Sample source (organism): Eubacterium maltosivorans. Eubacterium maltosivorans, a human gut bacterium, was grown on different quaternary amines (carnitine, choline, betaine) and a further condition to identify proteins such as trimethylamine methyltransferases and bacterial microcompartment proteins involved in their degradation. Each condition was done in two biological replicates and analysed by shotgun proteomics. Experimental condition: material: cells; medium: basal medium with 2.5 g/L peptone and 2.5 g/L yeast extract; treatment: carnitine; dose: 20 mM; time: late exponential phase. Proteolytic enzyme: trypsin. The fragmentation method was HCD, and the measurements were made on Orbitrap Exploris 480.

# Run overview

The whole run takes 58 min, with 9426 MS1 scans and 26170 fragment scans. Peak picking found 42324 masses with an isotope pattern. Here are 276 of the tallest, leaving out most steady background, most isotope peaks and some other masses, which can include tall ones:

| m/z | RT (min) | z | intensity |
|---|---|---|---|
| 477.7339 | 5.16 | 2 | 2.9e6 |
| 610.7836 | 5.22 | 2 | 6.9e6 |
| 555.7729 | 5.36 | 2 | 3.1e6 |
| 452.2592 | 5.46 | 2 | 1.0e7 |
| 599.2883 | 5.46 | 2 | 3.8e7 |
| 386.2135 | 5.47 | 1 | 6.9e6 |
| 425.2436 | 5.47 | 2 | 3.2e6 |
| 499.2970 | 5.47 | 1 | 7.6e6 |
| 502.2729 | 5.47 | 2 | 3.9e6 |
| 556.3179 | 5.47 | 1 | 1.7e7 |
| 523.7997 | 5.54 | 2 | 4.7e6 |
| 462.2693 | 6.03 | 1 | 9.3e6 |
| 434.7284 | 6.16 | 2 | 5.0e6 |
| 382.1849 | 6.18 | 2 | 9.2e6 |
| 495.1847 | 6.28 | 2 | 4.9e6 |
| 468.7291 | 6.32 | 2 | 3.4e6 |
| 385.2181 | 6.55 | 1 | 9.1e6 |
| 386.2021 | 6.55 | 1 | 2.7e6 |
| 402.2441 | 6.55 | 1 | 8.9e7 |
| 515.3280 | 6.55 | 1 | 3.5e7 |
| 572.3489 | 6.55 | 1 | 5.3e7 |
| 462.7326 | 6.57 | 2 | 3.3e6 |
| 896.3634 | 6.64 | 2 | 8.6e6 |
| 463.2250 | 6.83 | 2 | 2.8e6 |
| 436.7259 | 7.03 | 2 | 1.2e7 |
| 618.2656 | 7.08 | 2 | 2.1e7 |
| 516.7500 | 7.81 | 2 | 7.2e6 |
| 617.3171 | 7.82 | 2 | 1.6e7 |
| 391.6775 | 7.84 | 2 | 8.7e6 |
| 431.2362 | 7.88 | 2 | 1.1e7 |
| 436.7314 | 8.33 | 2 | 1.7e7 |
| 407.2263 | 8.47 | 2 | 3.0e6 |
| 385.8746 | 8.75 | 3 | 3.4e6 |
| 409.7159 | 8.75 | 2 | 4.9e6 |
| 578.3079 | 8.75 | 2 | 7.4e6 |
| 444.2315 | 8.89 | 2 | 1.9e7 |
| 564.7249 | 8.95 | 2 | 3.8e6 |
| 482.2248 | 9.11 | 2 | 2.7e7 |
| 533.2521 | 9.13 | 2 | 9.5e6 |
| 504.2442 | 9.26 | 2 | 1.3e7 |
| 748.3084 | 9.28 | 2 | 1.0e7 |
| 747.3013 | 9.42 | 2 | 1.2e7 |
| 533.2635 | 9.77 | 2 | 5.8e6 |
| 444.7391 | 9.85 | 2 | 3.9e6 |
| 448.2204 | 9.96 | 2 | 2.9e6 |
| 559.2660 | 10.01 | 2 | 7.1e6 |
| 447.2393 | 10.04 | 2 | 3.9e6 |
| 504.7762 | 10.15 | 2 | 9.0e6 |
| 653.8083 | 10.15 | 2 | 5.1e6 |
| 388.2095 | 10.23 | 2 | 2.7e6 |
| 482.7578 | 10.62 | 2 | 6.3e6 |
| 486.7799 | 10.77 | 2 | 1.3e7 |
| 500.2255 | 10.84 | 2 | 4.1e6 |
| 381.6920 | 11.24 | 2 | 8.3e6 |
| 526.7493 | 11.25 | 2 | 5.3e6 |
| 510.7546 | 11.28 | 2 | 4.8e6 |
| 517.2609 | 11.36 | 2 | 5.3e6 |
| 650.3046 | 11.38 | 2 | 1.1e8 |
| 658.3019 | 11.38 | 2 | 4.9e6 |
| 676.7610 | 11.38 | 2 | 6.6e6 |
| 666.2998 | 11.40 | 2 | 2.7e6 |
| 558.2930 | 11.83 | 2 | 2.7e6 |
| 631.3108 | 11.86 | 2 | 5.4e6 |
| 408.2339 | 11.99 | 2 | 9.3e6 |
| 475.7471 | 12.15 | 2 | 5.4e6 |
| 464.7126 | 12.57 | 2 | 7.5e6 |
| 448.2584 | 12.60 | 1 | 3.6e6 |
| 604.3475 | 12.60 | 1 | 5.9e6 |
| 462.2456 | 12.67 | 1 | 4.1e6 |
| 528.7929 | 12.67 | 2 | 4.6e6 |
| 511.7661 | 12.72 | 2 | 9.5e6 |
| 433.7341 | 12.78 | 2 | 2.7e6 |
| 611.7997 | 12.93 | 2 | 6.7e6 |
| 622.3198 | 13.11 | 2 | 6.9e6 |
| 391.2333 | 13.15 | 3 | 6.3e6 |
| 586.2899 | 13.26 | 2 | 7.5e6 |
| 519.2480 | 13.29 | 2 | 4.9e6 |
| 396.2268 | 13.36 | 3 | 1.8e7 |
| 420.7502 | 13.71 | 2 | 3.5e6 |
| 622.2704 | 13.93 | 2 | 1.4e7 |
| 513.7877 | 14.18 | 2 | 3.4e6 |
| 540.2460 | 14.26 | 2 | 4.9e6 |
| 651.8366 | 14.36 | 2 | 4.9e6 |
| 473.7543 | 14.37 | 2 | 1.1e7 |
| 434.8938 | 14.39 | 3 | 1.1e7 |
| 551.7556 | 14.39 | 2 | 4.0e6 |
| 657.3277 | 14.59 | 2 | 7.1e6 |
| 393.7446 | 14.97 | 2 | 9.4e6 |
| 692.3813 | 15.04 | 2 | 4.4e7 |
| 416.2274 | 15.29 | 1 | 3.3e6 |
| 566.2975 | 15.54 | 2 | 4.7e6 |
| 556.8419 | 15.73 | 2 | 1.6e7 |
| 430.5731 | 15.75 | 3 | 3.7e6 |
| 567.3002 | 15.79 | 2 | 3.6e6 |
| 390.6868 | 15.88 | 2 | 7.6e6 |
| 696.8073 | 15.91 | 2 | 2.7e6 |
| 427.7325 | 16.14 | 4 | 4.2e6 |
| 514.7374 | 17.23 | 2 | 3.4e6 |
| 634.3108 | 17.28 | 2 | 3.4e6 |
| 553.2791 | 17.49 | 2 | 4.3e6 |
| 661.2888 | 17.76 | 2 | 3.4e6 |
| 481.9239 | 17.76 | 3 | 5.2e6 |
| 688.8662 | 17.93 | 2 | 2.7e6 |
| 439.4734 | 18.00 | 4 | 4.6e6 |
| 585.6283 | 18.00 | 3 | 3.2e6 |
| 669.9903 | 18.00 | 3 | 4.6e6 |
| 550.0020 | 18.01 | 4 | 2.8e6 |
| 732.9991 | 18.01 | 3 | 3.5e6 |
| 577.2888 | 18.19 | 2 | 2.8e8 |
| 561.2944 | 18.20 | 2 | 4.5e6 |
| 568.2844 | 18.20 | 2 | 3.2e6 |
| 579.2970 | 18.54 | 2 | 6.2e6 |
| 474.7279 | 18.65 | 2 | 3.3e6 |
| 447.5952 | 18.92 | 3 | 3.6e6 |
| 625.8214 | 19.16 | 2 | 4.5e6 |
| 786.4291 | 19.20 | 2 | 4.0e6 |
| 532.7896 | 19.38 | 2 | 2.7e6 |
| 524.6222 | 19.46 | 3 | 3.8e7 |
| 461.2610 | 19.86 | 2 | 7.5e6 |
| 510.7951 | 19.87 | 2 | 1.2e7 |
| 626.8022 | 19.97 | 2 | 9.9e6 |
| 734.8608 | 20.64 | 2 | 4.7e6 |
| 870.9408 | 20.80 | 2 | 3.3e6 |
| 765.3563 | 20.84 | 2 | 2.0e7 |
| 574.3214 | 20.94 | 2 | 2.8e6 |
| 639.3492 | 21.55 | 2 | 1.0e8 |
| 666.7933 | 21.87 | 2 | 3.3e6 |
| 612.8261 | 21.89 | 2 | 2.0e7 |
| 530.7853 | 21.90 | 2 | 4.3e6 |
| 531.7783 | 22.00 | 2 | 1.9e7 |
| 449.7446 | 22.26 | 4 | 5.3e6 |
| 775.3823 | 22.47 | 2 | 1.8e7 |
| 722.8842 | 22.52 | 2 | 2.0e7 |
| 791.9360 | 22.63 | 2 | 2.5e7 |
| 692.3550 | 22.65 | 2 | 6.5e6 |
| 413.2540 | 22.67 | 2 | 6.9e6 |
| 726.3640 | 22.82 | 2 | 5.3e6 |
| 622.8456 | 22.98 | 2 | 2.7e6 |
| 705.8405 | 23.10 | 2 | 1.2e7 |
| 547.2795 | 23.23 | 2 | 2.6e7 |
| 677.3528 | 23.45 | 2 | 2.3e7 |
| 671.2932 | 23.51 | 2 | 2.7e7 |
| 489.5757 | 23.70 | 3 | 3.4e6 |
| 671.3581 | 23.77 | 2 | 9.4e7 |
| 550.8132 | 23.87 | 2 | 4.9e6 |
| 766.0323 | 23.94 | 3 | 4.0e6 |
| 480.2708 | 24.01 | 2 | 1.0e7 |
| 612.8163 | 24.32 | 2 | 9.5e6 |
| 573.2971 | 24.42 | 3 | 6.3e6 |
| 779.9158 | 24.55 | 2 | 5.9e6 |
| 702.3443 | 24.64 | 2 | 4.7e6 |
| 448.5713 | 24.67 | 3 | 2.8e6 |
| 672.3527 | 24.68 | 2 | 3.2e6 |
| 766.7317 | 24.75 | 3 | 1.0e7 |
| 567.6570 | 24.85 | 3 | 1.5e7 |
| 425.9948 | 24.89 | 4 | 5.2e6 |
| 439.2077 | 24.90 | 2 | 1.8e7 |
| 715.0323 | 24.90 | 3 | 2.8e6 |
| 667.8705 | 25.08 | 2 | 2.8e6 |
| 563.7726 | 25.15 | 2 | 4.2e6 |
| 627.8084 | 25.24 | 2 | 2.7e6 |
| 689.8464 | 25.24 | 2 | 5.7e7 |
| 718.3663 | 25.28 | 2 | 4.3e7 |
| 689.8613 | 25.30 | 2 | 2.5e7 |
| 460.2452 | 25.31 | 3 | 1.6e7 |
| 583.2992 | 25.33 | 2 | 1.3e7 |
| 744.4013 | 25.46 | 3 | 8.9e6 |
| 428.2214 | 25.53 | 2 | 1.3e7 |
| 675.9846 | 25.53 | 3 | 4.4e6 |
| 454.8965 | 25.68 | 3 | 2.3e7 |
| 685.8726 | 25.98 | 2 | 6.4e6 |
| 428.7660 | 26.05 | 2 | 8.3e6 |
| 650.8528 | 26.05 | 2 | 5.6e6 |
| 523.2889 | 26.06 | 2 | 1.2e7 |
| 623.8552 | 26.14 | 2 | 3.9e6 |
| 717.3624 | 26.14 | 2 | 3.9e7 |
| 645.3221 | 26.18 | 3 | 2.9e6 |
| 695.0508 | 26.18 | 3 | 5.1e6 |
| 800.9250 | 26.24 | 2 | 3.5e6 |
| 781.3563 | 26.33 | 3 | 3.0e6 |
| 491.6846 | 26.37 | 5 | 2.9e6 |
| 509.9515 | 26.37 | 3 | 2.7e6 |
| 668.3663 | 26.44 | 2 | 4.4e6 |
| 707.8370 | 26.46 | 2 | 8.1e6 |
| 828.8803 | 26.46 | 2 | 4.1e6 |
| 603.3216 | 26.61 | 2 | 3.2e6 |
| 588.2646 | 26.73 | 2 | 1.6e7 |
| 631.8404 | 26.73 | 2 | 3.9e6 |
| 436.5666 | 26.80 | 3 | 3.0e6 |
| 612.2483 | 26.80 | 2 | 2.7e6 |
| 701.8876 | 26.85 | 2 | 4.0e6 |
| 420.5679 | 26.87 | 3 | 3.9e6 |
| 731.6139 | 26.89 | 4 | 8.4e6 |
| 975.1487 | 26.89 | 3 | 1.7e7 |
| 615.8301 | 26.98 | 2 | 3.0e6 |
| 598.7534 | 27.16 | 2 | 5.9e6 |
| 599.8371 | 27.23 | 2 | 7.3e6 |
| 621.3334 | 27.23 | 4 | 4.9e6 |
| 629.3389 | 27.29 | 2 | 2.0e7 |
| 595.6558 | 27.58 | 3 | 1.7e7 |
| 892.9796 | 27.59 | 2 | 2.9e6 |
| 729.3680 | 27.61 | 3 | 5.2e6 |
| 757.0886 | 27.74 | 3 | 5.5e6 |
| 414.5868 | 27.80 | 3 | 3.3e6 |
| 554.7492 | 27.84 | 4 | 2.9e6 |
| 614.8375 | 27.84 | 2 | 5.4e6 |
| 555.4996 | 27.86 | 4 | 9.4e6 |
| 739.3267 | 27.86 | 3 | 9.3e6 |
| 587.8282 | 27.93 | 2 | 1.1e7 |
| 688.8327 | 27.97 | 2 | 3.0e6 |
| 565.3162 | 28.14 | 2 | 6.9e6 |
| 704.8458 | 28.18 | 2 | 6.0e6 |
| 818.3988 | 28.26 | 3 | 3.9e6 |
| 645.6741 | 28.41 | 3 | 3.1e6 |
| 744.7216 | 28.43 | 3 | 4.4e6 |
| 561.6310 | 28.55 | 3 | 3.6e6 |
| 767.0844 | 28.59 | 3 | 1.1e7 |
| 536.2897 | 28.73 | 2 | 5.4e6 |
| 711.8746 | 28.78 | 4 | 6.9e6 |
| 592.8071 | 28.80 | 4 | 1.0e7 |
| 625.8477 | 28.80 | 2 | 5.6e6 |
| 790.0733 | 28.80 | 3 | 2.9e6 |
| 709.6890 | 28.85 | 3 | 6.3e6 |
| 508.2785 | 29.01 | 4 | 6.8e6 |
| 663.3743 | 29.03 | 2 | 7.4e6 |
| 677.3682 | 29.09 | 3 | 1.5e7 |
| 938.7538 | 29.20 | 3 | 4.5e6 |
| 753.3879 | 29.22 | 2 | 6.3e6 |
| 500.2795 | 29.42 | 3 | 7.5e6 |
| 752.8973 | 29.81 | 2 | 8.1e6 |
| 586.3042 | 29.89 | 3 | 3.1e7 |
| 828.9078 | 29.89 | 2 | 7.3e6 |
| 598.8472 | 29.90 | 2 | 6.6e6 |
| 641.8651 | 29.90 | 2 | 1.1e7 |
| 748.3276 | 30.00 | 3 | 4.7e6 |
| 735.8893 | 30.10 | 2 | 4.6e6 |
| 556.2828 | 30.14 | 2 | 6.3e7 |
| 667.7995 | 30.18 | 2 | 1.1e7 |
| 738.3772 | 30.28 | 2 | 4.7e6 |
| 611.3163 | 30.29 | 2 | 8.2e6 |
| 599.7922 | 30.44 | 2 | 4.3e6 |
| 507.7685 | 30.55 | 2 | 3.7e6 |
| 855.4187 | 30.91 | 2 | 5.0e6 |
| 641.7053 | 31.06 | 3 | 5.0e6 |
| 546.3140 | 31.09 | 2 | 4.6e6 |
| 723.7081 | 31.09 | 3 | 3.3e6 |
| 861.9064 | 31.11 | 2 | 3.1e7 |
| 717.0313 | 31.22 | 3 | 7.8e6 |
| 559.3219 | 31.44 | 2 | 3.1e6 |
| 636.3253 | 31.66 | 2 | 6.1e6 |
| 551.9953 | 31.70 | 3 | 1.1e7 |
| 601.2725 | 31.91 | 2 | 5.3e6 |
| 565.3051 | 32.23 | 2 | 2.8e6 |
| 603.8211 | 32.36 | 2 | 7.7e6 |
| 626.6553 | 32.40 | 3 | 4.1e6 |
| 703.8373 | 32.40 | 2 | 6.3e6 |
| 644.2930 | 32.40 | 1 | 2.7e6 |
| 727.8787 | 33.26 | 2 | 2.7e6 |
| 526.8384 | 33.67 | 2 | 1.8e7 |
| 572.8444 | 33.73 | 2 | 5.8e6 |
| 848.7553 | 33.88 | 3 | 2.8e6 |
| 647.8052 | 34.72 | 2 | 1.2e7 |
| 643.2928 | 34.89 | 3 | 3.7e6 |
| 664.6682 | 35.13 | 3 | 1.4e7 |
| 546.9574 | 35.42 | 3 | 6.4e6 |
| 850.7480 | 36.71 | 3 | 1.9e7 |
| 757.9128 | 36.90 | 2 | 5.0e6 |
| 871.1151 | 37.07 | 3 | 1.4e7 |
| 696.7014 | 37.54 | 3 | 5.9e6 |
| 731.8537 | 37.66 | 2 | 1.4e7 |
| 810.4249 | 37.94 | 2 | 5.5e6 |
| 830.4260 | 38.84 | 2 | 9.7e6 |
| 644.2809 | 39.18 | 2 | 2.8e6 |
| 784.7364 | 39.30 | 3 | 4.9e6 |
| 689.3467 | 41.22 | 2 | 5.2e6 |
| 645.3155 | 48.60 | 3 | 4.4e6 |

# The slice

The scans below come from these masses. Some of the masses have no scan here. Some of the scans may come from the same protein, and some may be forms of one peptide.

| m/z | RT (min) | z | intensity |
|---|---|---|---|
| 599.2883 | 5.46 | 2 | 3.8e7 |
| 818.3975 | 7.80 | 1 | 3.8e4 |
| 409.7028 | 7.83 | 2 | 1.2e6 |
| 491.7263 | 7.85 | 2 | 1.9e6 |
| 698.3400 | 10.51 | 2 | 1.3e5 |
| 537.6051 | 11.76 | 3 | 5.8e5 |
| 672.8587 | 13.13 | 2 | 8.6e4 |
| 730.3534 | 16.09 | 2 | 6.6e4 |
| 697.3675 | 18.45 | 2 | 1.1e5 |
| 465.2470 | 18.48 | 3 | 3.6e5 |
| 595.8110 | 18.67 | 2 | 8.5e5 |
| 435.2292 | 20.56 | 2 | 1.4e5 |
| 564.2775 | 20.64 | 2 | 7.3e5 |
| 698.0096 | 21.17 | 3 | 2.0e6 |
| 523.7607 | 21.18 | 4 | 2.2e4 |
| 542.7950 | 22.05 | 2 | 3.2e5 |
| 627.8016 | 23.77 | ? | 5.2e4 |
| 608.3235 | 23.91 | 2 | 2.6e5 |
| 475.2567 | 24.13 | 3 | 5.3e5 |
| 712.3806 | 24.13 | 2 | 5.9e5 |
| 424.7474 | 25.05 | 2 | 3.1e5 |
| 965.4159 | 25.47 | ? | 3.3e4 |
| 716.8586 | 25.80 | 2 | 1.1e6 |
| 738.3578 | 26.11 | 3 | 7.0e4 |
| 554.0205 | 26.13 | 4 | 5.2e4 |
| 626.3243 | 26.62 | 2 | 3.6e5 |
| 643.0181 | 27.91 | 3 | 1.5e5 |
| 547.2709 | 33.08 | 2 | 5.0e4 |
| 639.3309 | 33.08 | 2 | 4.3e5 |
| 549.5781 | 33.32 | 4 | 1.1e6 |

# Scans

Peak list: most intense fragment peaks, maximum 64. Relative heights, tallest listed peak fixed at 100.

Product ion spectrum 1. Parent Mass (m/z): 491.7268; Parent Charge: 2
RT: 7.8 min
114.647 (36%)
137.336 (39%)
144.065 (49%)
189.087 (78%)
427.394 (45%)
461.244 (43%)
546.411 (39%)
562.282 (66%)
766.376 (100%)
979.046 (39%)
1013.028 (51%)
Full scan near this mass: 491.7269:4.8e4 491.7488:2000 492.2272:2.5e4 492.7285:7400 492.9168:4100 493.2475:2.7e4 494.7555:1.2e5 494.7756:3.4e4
Fragment annotation: y7 (766.376), a2 (189.087), y5 (562.282), y4 (461.244)
Peptide candidates:
#1 DTGFTDQAK, 0.90
Source protein: CsbD family protein (CPZ25_002860, A0A4P9C4G3)

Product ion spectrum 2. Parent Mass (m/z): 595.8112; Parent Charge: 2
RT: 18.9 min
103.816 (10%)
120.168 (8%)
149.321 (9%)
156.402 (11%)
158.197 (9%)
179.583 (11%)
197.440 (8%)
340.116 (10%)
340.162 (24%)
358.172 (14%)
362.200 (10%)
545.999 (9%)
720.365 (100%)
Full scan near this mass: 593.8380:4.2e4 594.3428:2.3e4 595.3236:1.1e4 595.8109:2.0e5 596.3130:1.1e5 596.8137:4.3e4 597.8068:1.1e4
Fragment annotation: y8 (720.365), b5-H2O (340.162), b5 (358.172), y4 (362.200)
Peptide candidates:
#1 GGTAAIPGGFGTGK, 0.60
Source protein: V-type ATP synthase alpha chain (atpA, A0A4P9C5I3), if the peptide is right

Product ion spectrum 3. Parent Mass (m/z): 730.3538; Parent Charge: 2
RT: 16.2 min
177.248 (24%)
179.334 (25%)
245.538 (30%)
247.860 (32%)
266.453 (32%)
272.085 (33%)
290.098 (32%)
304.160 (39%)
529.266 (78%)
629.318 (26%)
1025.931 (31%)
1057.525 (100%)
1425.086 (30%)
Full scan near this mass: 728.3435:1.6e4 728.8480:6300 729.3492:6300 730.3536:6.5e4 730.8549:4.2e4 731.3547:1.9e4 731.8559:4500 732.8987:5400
Fragment annotation: y9 (1057.525), y9^2 (529.266), y2 (304.160), b3-H2O (272.085), b3 (290.098), y11^2 (629.318)
Peptide candidates:
#1 SDSLPDLNAKDER, 0.90
Source protein: XRE family transcriptional regulator (CPZ25_011715, A0A2A5T8M7)

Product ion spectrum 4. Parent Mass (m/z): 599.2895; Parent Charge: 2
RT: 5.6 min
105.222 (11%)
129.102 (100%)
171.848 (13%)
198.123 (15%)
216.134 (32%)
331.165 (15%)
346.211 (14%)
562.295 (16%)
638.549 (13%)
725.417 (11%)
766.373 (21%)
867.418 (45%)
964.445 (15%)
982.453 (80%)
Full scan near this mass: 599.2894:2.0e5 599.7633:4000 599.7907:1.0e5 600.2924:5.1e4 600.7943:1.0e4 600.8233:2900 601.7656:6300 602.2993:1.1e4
Fragment annotation: y1-H2O (129.102), y9 (982.453), y8 (867.418), b2 (216.134), y7 (766.373), y9-H2O (964.445), b3 (331.165), b2-H2O (198.123), y3 (346.211)
Peptide candidates:
#1 SKDTGFTDQAK, 0.90
Source protein: CsbD family protein (CPZ25_002860, A0A4P9C4G3)

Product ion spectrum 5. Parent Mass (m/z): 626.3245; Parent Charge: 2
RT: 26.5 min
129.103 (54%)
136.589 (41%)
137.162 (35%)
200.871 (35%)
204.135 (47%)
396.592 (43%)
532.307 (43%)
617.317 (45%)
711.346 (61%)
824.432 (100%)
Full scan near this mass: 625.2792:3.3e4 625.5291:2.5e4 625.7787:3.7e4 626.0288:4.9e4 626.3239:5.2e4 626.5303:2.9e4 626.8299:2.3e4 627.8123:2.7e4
Fragment annotation: y7 (824.432), y6 (711.346), y1-H2O (129.103), y2 (204.135), parent-H2O^2 (617.317)
Peptide candidates:
#1 QAEVICQYLGK, 0.90
Source protein: Single-stranded DNA-binding protein (CPZ25_013170, A0A4P9CBM4)

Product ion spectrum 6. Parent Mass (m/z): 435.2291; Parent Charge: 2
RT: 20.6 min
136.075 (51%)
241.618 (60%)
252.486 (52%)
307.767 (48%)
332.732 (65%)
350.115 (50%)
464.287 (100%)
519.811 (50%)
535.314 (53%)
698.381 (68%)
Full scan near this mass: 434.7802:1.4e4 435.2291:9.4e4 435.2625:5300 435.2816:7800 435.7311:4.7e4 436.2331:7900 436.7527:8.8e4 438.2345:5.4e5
Fragment annotation: y4 (464.287), y6 (698.381), y5 (535.314), Y immonium (136.075)
Peptide candidates:
#1 GNYAFGIK, 0.90
Source protein: Large ribosomal subunit protein uL5 (rplE, A0A4P9C8B4)

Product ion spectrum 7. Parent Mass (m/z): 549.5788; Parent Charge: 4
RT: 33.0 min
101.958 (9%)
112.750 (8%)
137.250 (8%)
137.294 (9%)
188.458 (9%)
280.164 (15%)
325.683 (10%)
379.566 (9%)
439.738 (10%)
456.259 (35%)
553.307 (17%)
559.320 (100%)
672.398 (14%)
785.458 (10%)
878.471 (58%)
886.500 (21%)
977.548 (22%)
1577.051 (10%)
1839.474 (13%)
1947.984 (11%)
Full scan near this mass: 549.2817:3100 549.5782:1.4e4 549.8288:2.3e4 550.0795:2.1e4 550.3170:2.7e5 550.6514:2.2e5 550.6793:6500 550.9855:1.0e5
Fragment annotation: none
Peptide candidates: no confident match
Seems to contain ions of: RGIEPPIDVLPSLSR (3+, m/z 550.32): b4 (456.259), b5 (553.307), y5 (559.320), b8 (878.471), y8 (886.500), b9 (977.548)

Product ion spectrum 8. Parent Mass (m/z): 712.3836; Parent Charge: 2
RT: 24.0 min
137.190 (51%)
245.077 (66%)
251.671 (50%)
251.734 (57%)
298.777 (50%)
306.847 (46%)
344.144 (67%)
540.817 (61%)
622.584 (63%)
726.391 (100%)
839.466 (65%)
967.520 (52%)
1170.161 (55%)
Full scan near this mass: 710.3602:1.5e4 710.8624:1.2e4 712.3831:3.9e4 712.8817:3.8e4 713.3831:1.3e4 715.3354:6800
Fragment annotation: y6 (726.391), b3 (344.144), b2 (245.077), y7 (839.466), y9^2 (540.817), y8 (967.520)
Peptide candidates:
#1 EDVLQIHEATLR, 0.90
Source protein: Trimethylamine methyltransferase (CPZ25_014370, A0A4P9CC87)

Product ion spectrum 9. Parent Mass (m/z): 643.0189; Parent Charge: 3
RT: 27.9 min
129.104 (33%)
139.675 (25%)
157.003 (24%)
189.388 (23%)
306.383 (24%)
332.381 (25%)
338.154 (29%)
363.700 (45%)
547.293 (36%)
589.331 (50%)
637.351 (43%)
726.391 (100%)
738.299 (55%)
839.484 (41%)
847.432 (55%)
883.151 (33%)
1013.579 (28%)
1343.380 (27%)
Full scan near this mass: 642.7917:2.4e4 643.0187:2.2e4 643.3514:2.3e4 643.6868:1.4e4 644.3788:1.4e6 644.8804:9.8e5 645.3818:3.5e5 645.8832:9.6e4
Fragment annotation: y6 (726.391), b7 (847.432), y5 (589.331), y6^2 (363.700)
Peptide candidates:
#1 FISREDVLQIHEATLR, 0.90
Source protein: Trimethylamine methyltransferase (CPZ25_014370, A0A4P9CC87)

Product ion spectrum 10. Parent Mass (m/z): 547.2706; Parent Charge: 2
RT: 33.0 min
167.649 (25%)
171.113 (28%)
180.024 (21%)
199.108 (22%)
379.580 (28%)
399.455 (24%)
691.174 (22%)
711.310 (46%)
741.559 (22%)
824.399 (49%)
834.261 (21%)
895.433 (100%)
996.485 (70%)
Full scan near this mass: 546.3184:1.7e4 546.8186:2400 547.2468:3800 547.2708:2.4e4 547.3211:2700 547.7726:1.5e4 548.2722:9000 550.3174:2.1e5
Fragment annotation: y7 (895.433), y8 (996.485), y6 (824.399), y5 (711.310), a2 (171.113), b2 (199.108)
Peptide candidates:
#1 PTAIEFMER, 0.99
Source protein: FAD-binding oxidoreductase (CPZ25_002245, A0A4P9C684)

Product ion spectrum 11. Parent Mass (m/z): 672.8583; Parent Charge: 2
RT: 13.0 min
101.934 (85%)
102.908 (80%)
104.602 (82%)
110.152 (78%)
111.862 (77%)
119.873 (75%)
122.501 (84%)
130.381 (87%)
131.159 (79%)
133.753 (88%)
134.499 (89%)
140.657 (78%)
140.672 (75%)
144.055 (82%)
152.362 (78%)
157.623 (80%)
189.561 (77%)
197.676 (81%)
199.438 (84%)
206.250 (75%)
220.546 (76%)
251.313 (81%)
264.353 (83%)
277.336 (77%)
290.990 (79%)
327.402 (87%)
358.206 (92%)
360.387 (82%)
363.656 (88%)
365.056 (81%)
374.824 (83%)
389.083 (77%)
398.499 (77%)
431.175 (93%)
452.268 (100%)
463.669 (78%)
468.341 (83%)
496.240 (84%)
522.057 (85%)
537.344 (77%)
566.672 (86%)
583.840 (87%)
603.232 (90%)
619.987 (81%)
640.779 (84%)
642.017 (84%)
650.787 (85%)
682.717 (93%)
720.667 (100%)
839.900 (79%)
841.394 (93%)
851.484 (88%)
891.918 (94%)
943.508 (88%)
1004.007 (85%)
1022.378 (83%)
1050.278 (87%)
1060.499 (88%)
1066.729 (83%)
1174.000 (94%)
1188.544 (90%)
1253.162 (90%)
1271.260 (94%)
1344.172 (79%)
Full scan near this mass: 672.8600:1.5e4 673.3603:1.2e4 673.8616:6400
Fragment annotation: none
Peptide candidates: no reliable match

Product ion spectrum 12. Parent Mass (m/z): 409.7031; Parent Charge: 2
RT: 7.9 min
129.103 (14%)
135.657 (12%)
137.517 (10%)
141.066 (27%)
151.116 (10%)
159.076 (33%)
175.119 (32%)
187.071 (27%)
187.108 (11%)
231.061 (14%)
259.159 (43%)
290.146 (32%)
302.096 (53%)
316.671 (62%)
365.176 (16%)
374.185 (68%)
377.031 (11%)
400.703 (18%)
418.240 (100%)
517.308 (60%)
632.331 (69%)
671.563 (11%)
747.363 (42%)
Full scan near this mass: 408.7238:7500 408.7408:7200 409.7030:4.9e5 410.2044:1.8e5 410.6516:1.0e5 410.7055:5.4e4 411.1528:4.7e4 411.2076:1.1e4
Fragment annotation: y3 (418.240), y5 (632.331), y6^2 (374.185), y5^2 (316.671), y4 (517.308), b3 (302.096), y4^2 (259.159), y6 (747.363), a2 (159.076), y2 (290.146), y1 (175.119), b2 (187.071), parent-H2O^2 (400.703), y6-H2O^2 (365.176), internal DD (231.061)
Peptide candidates:
#1 ADDVKDR, 0.99
Source protein: CsbD family protein (CPZ25_002860, A0A4P9C4G3)

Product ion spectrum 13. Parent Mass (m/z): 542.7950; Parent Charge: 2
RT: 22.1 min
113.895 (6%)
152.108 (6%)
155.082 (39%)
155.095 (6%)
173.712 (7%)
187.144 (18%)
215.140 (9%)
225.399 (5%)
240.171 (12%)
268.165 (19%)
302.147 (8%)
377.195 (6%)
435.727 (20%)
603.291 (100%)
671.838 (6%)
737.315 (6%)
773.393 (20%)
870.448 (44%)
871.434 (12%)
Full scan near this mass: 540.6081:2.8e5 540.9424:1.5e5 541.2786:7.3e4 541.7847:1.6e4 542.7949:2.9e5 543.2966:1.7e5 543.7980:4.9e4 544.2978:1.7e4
Fragment annotation: y5 (603.291), y8 (870.448), internal PG (155.082), y8^2 (435.727), y7 (773.393), internal PGI (268.165), a2 (187.144), b2 (215.140), y5^2 (302.147), y3 (377.195)
Peptide candidates:
#1 LTPGIPEAMR, 0.90
Source protein: MogA/MoaB family molybdenum cofactor biosynthesis protein (CPZ25_005550, A0A4P9C691)

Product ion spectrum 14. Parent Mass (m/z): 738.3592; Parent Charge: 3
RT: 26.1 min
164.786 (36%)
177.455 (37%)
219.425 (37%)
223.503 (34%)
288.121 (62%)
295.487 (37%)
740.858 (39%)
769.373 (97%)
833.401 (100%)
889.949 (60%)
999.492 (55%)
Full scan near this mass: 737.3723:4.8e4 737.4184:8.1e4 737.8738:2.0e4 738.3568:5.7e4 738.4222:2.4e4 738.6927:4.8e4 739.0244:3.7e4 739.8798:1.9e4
Fragment annotation: y15^2 (833.401), y14^2 (769.373), b3 (288.121), y16^2 (889.949), y13^2 (740.858)
Peptide candidates:
#1 SEAFLQGYSAQCPMSRPGKR, 0.90
Source protein: 3-oxoacyl-ACP reductase (CPZ25_012155, A0A4P9C8Y0)

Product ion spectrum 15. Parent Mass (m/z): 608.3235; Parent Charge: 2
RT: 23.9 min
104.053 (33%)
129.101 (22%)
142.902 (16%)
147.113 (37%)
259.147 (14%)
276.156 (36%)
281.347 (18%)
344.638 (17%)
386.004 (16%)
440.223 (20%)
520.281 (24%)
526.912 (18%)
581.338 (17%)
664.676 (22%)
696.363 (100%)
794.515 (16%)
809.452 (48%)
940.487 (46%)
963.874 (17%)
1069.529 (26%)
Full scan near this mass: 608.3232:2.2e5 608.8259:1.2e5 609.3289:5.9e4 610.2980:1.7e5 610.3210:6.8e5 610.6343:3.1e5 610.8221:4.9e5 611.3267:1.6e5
Fragment annotation: b6 (696.363), b7 (809.452), b8 (940.487), y1 (147.113), y2 (276.156), M immonium (104.053), b9 (1069.529), y4 (520.281), y1-H2O (129.101), b5 (581.338)
Peptide candidates:
#1 RLPVDDIMEK, 0.99
Source protein: Uncharacterized protein (CPZ25_000625, A0A4P9C3F6)

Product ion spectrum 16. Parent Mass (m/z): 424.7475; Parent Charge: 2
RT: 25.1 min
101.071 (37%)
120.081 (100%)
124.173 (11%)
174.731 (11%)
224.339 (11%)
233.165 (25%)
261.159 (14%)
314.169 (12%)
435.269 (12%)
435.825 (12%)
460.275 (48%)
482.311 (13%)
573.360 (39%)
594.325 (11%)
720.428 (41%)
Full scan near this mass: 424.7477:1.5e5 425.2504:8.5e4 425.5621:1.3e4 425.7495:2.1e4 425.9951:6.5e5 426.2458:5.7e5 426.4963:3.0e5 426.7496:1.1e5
Fragment annotation: F immonium (120.081), y4 (460.275), y6 (720.428), y5 (573.360), a2 (101.071), internal FL-CO (233.165), internal FL (261.159), internal LEA (314.169)
Peptide candidates:
#1 GAFLEAIK, 0.90
Source protein: FAD-binding oxidoreductase (CPZ25_002245, A0A4P9C684)

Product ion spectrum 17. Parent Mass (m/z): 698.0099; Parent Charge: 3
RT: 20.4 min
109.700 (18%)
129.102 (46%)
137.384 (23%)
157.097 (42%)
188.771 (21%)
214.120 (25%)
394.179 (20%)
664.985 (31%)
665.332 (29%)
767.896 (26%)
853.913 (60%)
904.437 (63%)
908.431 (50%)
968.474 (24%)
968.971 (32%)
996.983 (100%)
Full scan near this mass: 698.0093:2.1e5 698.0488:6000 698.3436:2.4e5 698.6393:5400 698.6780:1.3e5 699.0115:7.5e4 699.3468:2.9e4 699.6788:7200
Fragment annotation: y21^2 (996.983), y18^2 (904.437), y17^2 (853.913), y9 (908.431), a2 (129.102), b2 (157.097), y20^2 M+1 (968.971), y21^3 (664.985), y15^2 (767.896), b3 (214.120), y20^2 (968.474)
Peptide candidates:
#1 VGGATGDKGLQAEGMMDKAAGK, 0.90
Source protein: CsbD family protein (CPZ25_002860, A0A4P9C4G3)

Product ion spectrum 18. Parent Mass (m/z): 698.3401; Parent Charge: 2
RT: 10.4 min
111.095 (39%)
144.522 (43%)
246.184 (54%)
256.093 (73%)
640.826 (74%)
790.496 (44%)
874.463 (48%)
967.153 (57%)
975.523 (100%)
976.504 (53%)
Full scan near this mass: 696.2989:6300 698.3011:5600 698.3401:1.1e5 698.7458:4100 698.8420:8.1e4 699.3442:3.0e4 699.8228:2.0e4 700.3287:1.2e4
Fragment annotation: y9 (975.523), y12^2 (640.826), b3-H2O (256.093), y2 (246.184), y8 (874.463)
Peptide candidates:
#1 DTGFTDQAKGEVK, 0.90
Source protein: CsbD family protein (CPZ25_002860, A0A4P9C4G3)

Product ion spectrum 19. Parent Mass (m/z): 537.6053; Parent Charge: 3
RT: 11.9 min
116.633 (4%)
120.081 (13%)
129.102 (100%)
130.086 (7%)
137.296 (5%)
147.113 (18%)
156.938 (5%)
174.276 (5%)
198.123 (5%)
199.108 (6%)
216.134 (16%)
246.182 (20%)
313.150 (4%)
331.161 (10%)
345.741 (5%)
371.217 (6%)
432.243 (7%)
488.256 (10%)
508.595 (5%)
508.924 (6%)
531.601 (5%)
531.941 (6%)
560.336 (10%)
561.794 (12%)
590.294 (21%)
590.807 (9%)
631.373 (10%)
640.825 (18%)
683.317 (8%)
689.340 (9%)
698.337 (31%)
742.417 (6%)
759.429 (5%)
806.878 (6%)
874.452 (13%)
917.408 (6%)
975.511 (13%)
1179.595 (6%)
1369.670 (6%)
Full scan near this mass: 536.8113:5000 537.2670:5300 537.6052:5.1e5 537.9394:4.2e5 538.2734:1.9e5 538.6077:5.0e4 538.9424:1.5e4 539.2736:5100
Against scan 18, this peptide measures about 215.13 Da heavier. The peaks in common include that scan's y2, y8, y9 and y12^2.
Fragment annotation: y1-H2O (129.102), y13^2 (698.337), b11^2 (590.294), y2 (246.182), y1 (147.113), y12^2 (640.825), b2 (216.134), y8 (874.452), y9 (975.511), F immonium (120.081), y10^2 (561.794), y9^2 (488.256), y5 (560.336), b3 (331.161), y6 (631.373), y13-H2O^2 (689.340), b13^2 (683.317), y1-NH3 (130.086), y4 (432.243), y11 (1179.595), y7-NH3 (742.417), y7-H2O^2 (371.217), b2-NH3 (199.108), b2-H2O (198.123), y7 (759.429), y14^3 (508.595), parent-H2O^3 (531.601), b3-H2O (313.150)
Peptide candidates:
#1 SKDTGFTDQAKGEVK, 0.99
Source protein: CsbD family protein (CPZ25_002860, A0A4P9C4G3)

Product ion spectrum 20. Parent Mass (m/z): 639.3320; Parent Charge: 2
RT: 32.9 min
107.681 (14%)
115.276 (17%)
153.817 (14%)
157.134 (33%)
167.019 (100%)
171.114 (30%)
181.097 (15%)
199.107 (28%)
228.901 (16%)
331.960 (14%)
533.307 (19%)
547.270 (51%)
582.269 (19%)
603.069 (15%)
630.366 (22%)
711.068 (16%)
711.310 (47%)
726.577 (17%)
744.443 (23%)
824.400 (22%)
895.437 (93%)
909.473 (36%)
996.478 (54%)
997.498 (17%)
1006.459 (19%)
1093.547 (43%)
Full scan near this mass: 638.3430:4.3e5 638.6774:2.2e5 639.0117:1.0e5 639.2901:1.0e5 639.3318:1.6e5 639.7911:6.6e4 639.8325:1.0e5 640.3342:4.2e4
Against scan 10, this peptide measures about 184.12 Da heavier. The two peak together, so the shorter may have broken off the longer in the ion source. Recurring here: that scan's y5, y6, y7 and y8.
Fragment annotation: y7 (895.437), y8 (996.478), y9^2 (547.270), y5 (711.310), a2 (157.134), internal PT-CO (171.114), internal PT (199.107), y6 (824.400), y4 (582.269), internal PT-H2O (181.097)
Peptide candidates:
#1 AIPTAIEFMER, 0.99
Source protein: FAD-binding oxidoreductase (CPZ25_002245, A0A4P9C684)

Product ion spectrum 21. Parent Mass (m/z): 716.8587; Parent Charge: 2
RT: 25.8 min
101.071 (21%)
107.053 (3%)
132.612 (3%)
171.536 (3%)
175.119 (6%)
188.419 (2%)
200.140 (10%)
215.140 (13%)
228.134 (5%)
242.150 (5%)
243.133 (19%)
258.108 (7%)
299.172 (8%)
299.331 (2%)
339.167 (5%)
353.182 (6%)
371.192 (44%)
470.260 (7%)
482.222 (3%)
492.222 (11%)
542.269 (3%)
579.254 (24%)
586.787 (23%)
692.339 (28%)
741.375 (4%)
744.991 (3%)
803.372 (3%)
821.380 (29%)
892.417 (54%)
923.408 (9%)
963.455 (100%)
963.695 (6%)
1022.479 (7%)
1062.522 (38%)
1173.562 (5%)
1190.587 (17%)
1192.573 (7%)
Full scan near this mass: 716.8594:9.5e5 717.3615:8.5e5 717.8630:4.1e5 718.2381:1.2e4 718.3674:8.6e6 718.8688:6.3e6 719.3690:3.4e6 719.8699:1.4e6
Fragment annotation: y9 (963.455), y8 (892.417), b3 (371.192), y10 (1062.522), y7 (821.380), y6 (692.339), y5 (579.254), y11-H2O^2 (586.787), Q immonium (101.071), b2 (243.133), y11 (1190.587), a2 (215.140), y4 (492.222), internal QV-CO (200.140), internal QVA (299.172), b4 (470.260), internal EQ (258.108), y1 (175.119), b3-H2O (353.182), y11-NH3 (1173.562), internal VAA (242.150), internal QV (228.134), b7 (741.375), y7-H2O (803.372)
Peptide candidates:
#1 LEQVAAEISGMER, 0.99
Source protein: 3-oxoacyl-ACP reductase (CPZ25_012155, A0A4P9C8Y0)

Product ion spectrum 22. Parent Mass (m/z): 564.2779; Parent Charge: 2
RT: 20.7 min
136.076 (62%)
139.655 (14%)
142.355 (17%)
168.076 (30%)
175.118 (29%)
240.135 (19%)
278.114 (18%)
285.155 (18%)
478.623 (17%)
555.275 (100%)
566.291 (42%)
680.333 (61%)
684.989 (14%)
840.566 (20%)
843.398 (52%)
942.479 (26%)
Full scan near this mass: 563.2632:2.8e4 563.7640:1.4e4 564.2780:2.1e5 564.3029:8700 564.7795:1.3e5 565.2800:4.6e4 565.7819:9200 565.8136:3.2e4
Fragment annotation: parent-H2O^2 (555.275), Y immonium (136.076), y5 (680.333), y6 (843.398), y4 (566.291), b2-H2O (168.076), y1 (175.118), b3 (285.155), internal YN (278.114)
Peptide candidates:
#1 QGVYNYIDR, 0.99
Source protein: Lactate utilization protein (CPZ25_015360, A0A4P9CAM1)

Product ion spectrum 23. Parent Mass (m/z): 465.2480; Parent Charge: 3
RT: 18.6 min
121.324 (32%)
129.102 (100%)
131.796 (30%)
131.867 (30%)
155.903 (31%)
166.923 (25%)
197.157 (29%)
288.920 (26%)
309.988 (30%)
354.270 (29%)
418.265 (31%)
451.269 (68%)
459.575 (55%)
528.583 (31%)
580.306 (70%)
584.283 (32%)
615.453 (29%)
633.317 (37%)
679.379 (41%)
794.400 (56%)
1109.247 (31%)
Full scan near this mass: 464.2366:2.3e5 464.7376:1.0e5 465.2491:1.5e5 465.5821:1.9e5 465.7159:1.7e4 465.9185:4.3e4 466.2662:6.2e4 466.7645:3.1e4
Fragment annotation: y4 (580.306), y3 (451.269), y6 (794.400), parent-NH3^3 (459.575), y5 (679.379), y10^2 (633.317)
Peptide candidates:
#1 KVDEKDVEYLR, 0.99
Source protein: FAD-binding oxidoreductase (CPZ25_002245, A0A4P9C684)

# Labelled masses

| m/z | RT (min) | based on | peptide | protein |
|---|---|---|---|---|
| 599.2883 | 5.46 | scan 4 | SKDTGFTDQAK | CsbD family protein (A0A4P9C4G3) |
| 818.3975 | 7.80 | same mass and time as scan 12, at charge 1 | ADDVKDR | CsbD family protein (A0A4P9C4G3) |
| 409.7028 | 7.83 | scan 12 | ADDVKDR | CsbD family protein (A0A4P9C4G3) |
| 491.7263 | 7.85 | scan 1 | DTGFTDQAK | CsbD family protein (A0A4P9C4G3) |
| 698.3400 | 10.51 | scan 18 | DTGFTDQAKGEVK | CsbD family protein (A0A4P9C4G3) |
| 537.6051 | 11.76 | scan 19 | SKDTGFTDQAKGEVK | CsbD family protein (A0A4P9C4G3) |
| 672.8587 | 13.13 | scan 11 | not assigned | - |
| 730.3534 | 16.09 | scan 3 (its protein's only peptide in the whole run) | SDSLPDLNAKDER | XRE family transcriptional regulator (A0A2A5T8M7) (rests on one peptide) |
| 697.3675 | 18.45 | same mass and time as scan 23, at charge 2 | KVDEKDVEYLR | FAD-binding oxidoreductase (A0A4P9C684) |
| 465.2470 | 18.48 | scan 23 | KVDEKDVEYLR | FAD-binding oxidoreductase (A0A4P9C684) |
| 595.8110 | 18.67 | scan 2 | GGTAAIPGGFGTGK (uncertain) | atpA, if the peptide is right |
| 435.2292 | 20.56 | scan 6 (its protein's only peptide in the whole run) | GNYAFGIK | rplE (rests on one peptide) |
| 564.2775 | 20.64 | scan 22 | QGVYNYIDR | Lactate utilization protein (A0A4P9CAM1) |
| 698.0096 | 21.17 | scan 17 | VGGATGDKGLQAEGMMDKAAGK | CsbD family protein (A0A4P9C4G3) |
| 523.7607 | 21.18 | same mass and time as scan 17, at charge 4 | VGGATGDKGLQAEGMMDKAAGK | CsbD family protein (A0A4P9C4G3) |
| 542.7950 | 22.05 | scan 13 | LTPGIPEAMR | MogA/MoaB family molybdenum cofactor biosynthesis protein (A0A4P9C691) |
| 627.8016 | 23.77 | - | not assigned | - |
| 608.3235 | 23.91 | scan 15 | RLPVDDIMEK | Uncharacterized protein (A0A4P9C3F6) |
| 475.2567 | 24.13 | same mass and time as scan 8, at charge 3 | EDVLQIHEATLR | Trimethylamine methyltransferase (A0A4P9CC87) |
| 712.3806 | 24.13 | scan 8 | EDVLQIHEATLR | Trimethylamine methyltransferase (A0A4P9CC87) |
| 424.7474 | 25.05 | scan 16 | GAFLEAIK | FAD-binding oxidoreductase (A0A4P9C684) |
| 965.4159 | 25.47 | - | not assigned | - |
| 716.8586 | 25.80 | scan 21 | LEQVAAEISGMER | 3-oxoacyl-ACP reductase (A0A4P9C8Y0) |
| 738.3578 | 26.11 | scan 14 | SEAFLQGYSAQCPMSRPGKR | 3-oxoacyl-ACP reductase (A0A4P9C8Y0) |
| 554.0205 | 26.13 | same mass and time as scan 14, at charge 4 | SEAFLQGYSAQCPMSRPGKR | 3-oxoacyl-ACP reductase (A0A4P9C8Y0) |
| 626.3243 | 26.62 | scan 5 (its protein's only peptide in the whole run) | QAEVICQYLGK | Single-stranded DNA-binding protein (A0A4P9CBM4) (rests on one peptide) |
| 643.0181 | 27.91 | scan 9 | FISREDVLQIHEATLR | Trimethylamine methyltransferase (A0A4P9CC87) |
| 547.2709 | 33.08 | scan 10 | PTAIEFMER | FAD-binding oxidoreductase (A0A4P9C684) |
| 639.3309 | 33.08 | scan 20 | AIPTAIEFMER | FAD-binding oxidoreductase (A0A4P9C684) |
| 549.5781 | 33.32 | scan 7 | not assigned | - |

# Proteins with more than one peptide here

- Scans 1, 4, 12, 17, 18 and 19: 6 peptides of CsbD family protein (CPZ25_002860, A0A4P9C4G3). These scans cover residues 2-16, 19-40 and 56-62 of its 65 residues.
- Scans 8 and 9: 2 peptides of Trimethylamine methyltransferase (CPZ25_014370, A0A4P9CC87). These scans cover residues 7-22 of its 480 residues.
- Scans 10, 16, 20 and 23: 4 peptides of FAD-binding oxidoreductase (CPZ25_002245, A0A4P9C684). These scans cover residues 5-15, 248-258 and 329-336 of its 466 residues.
- Scans 14 and 21: 2 peptides of 3-oxoacyl-ACP reductase (CPZ25_012155, A0A4P9C8Y0). These scans cover residues 43-55 and 204-223 of its 255 residues.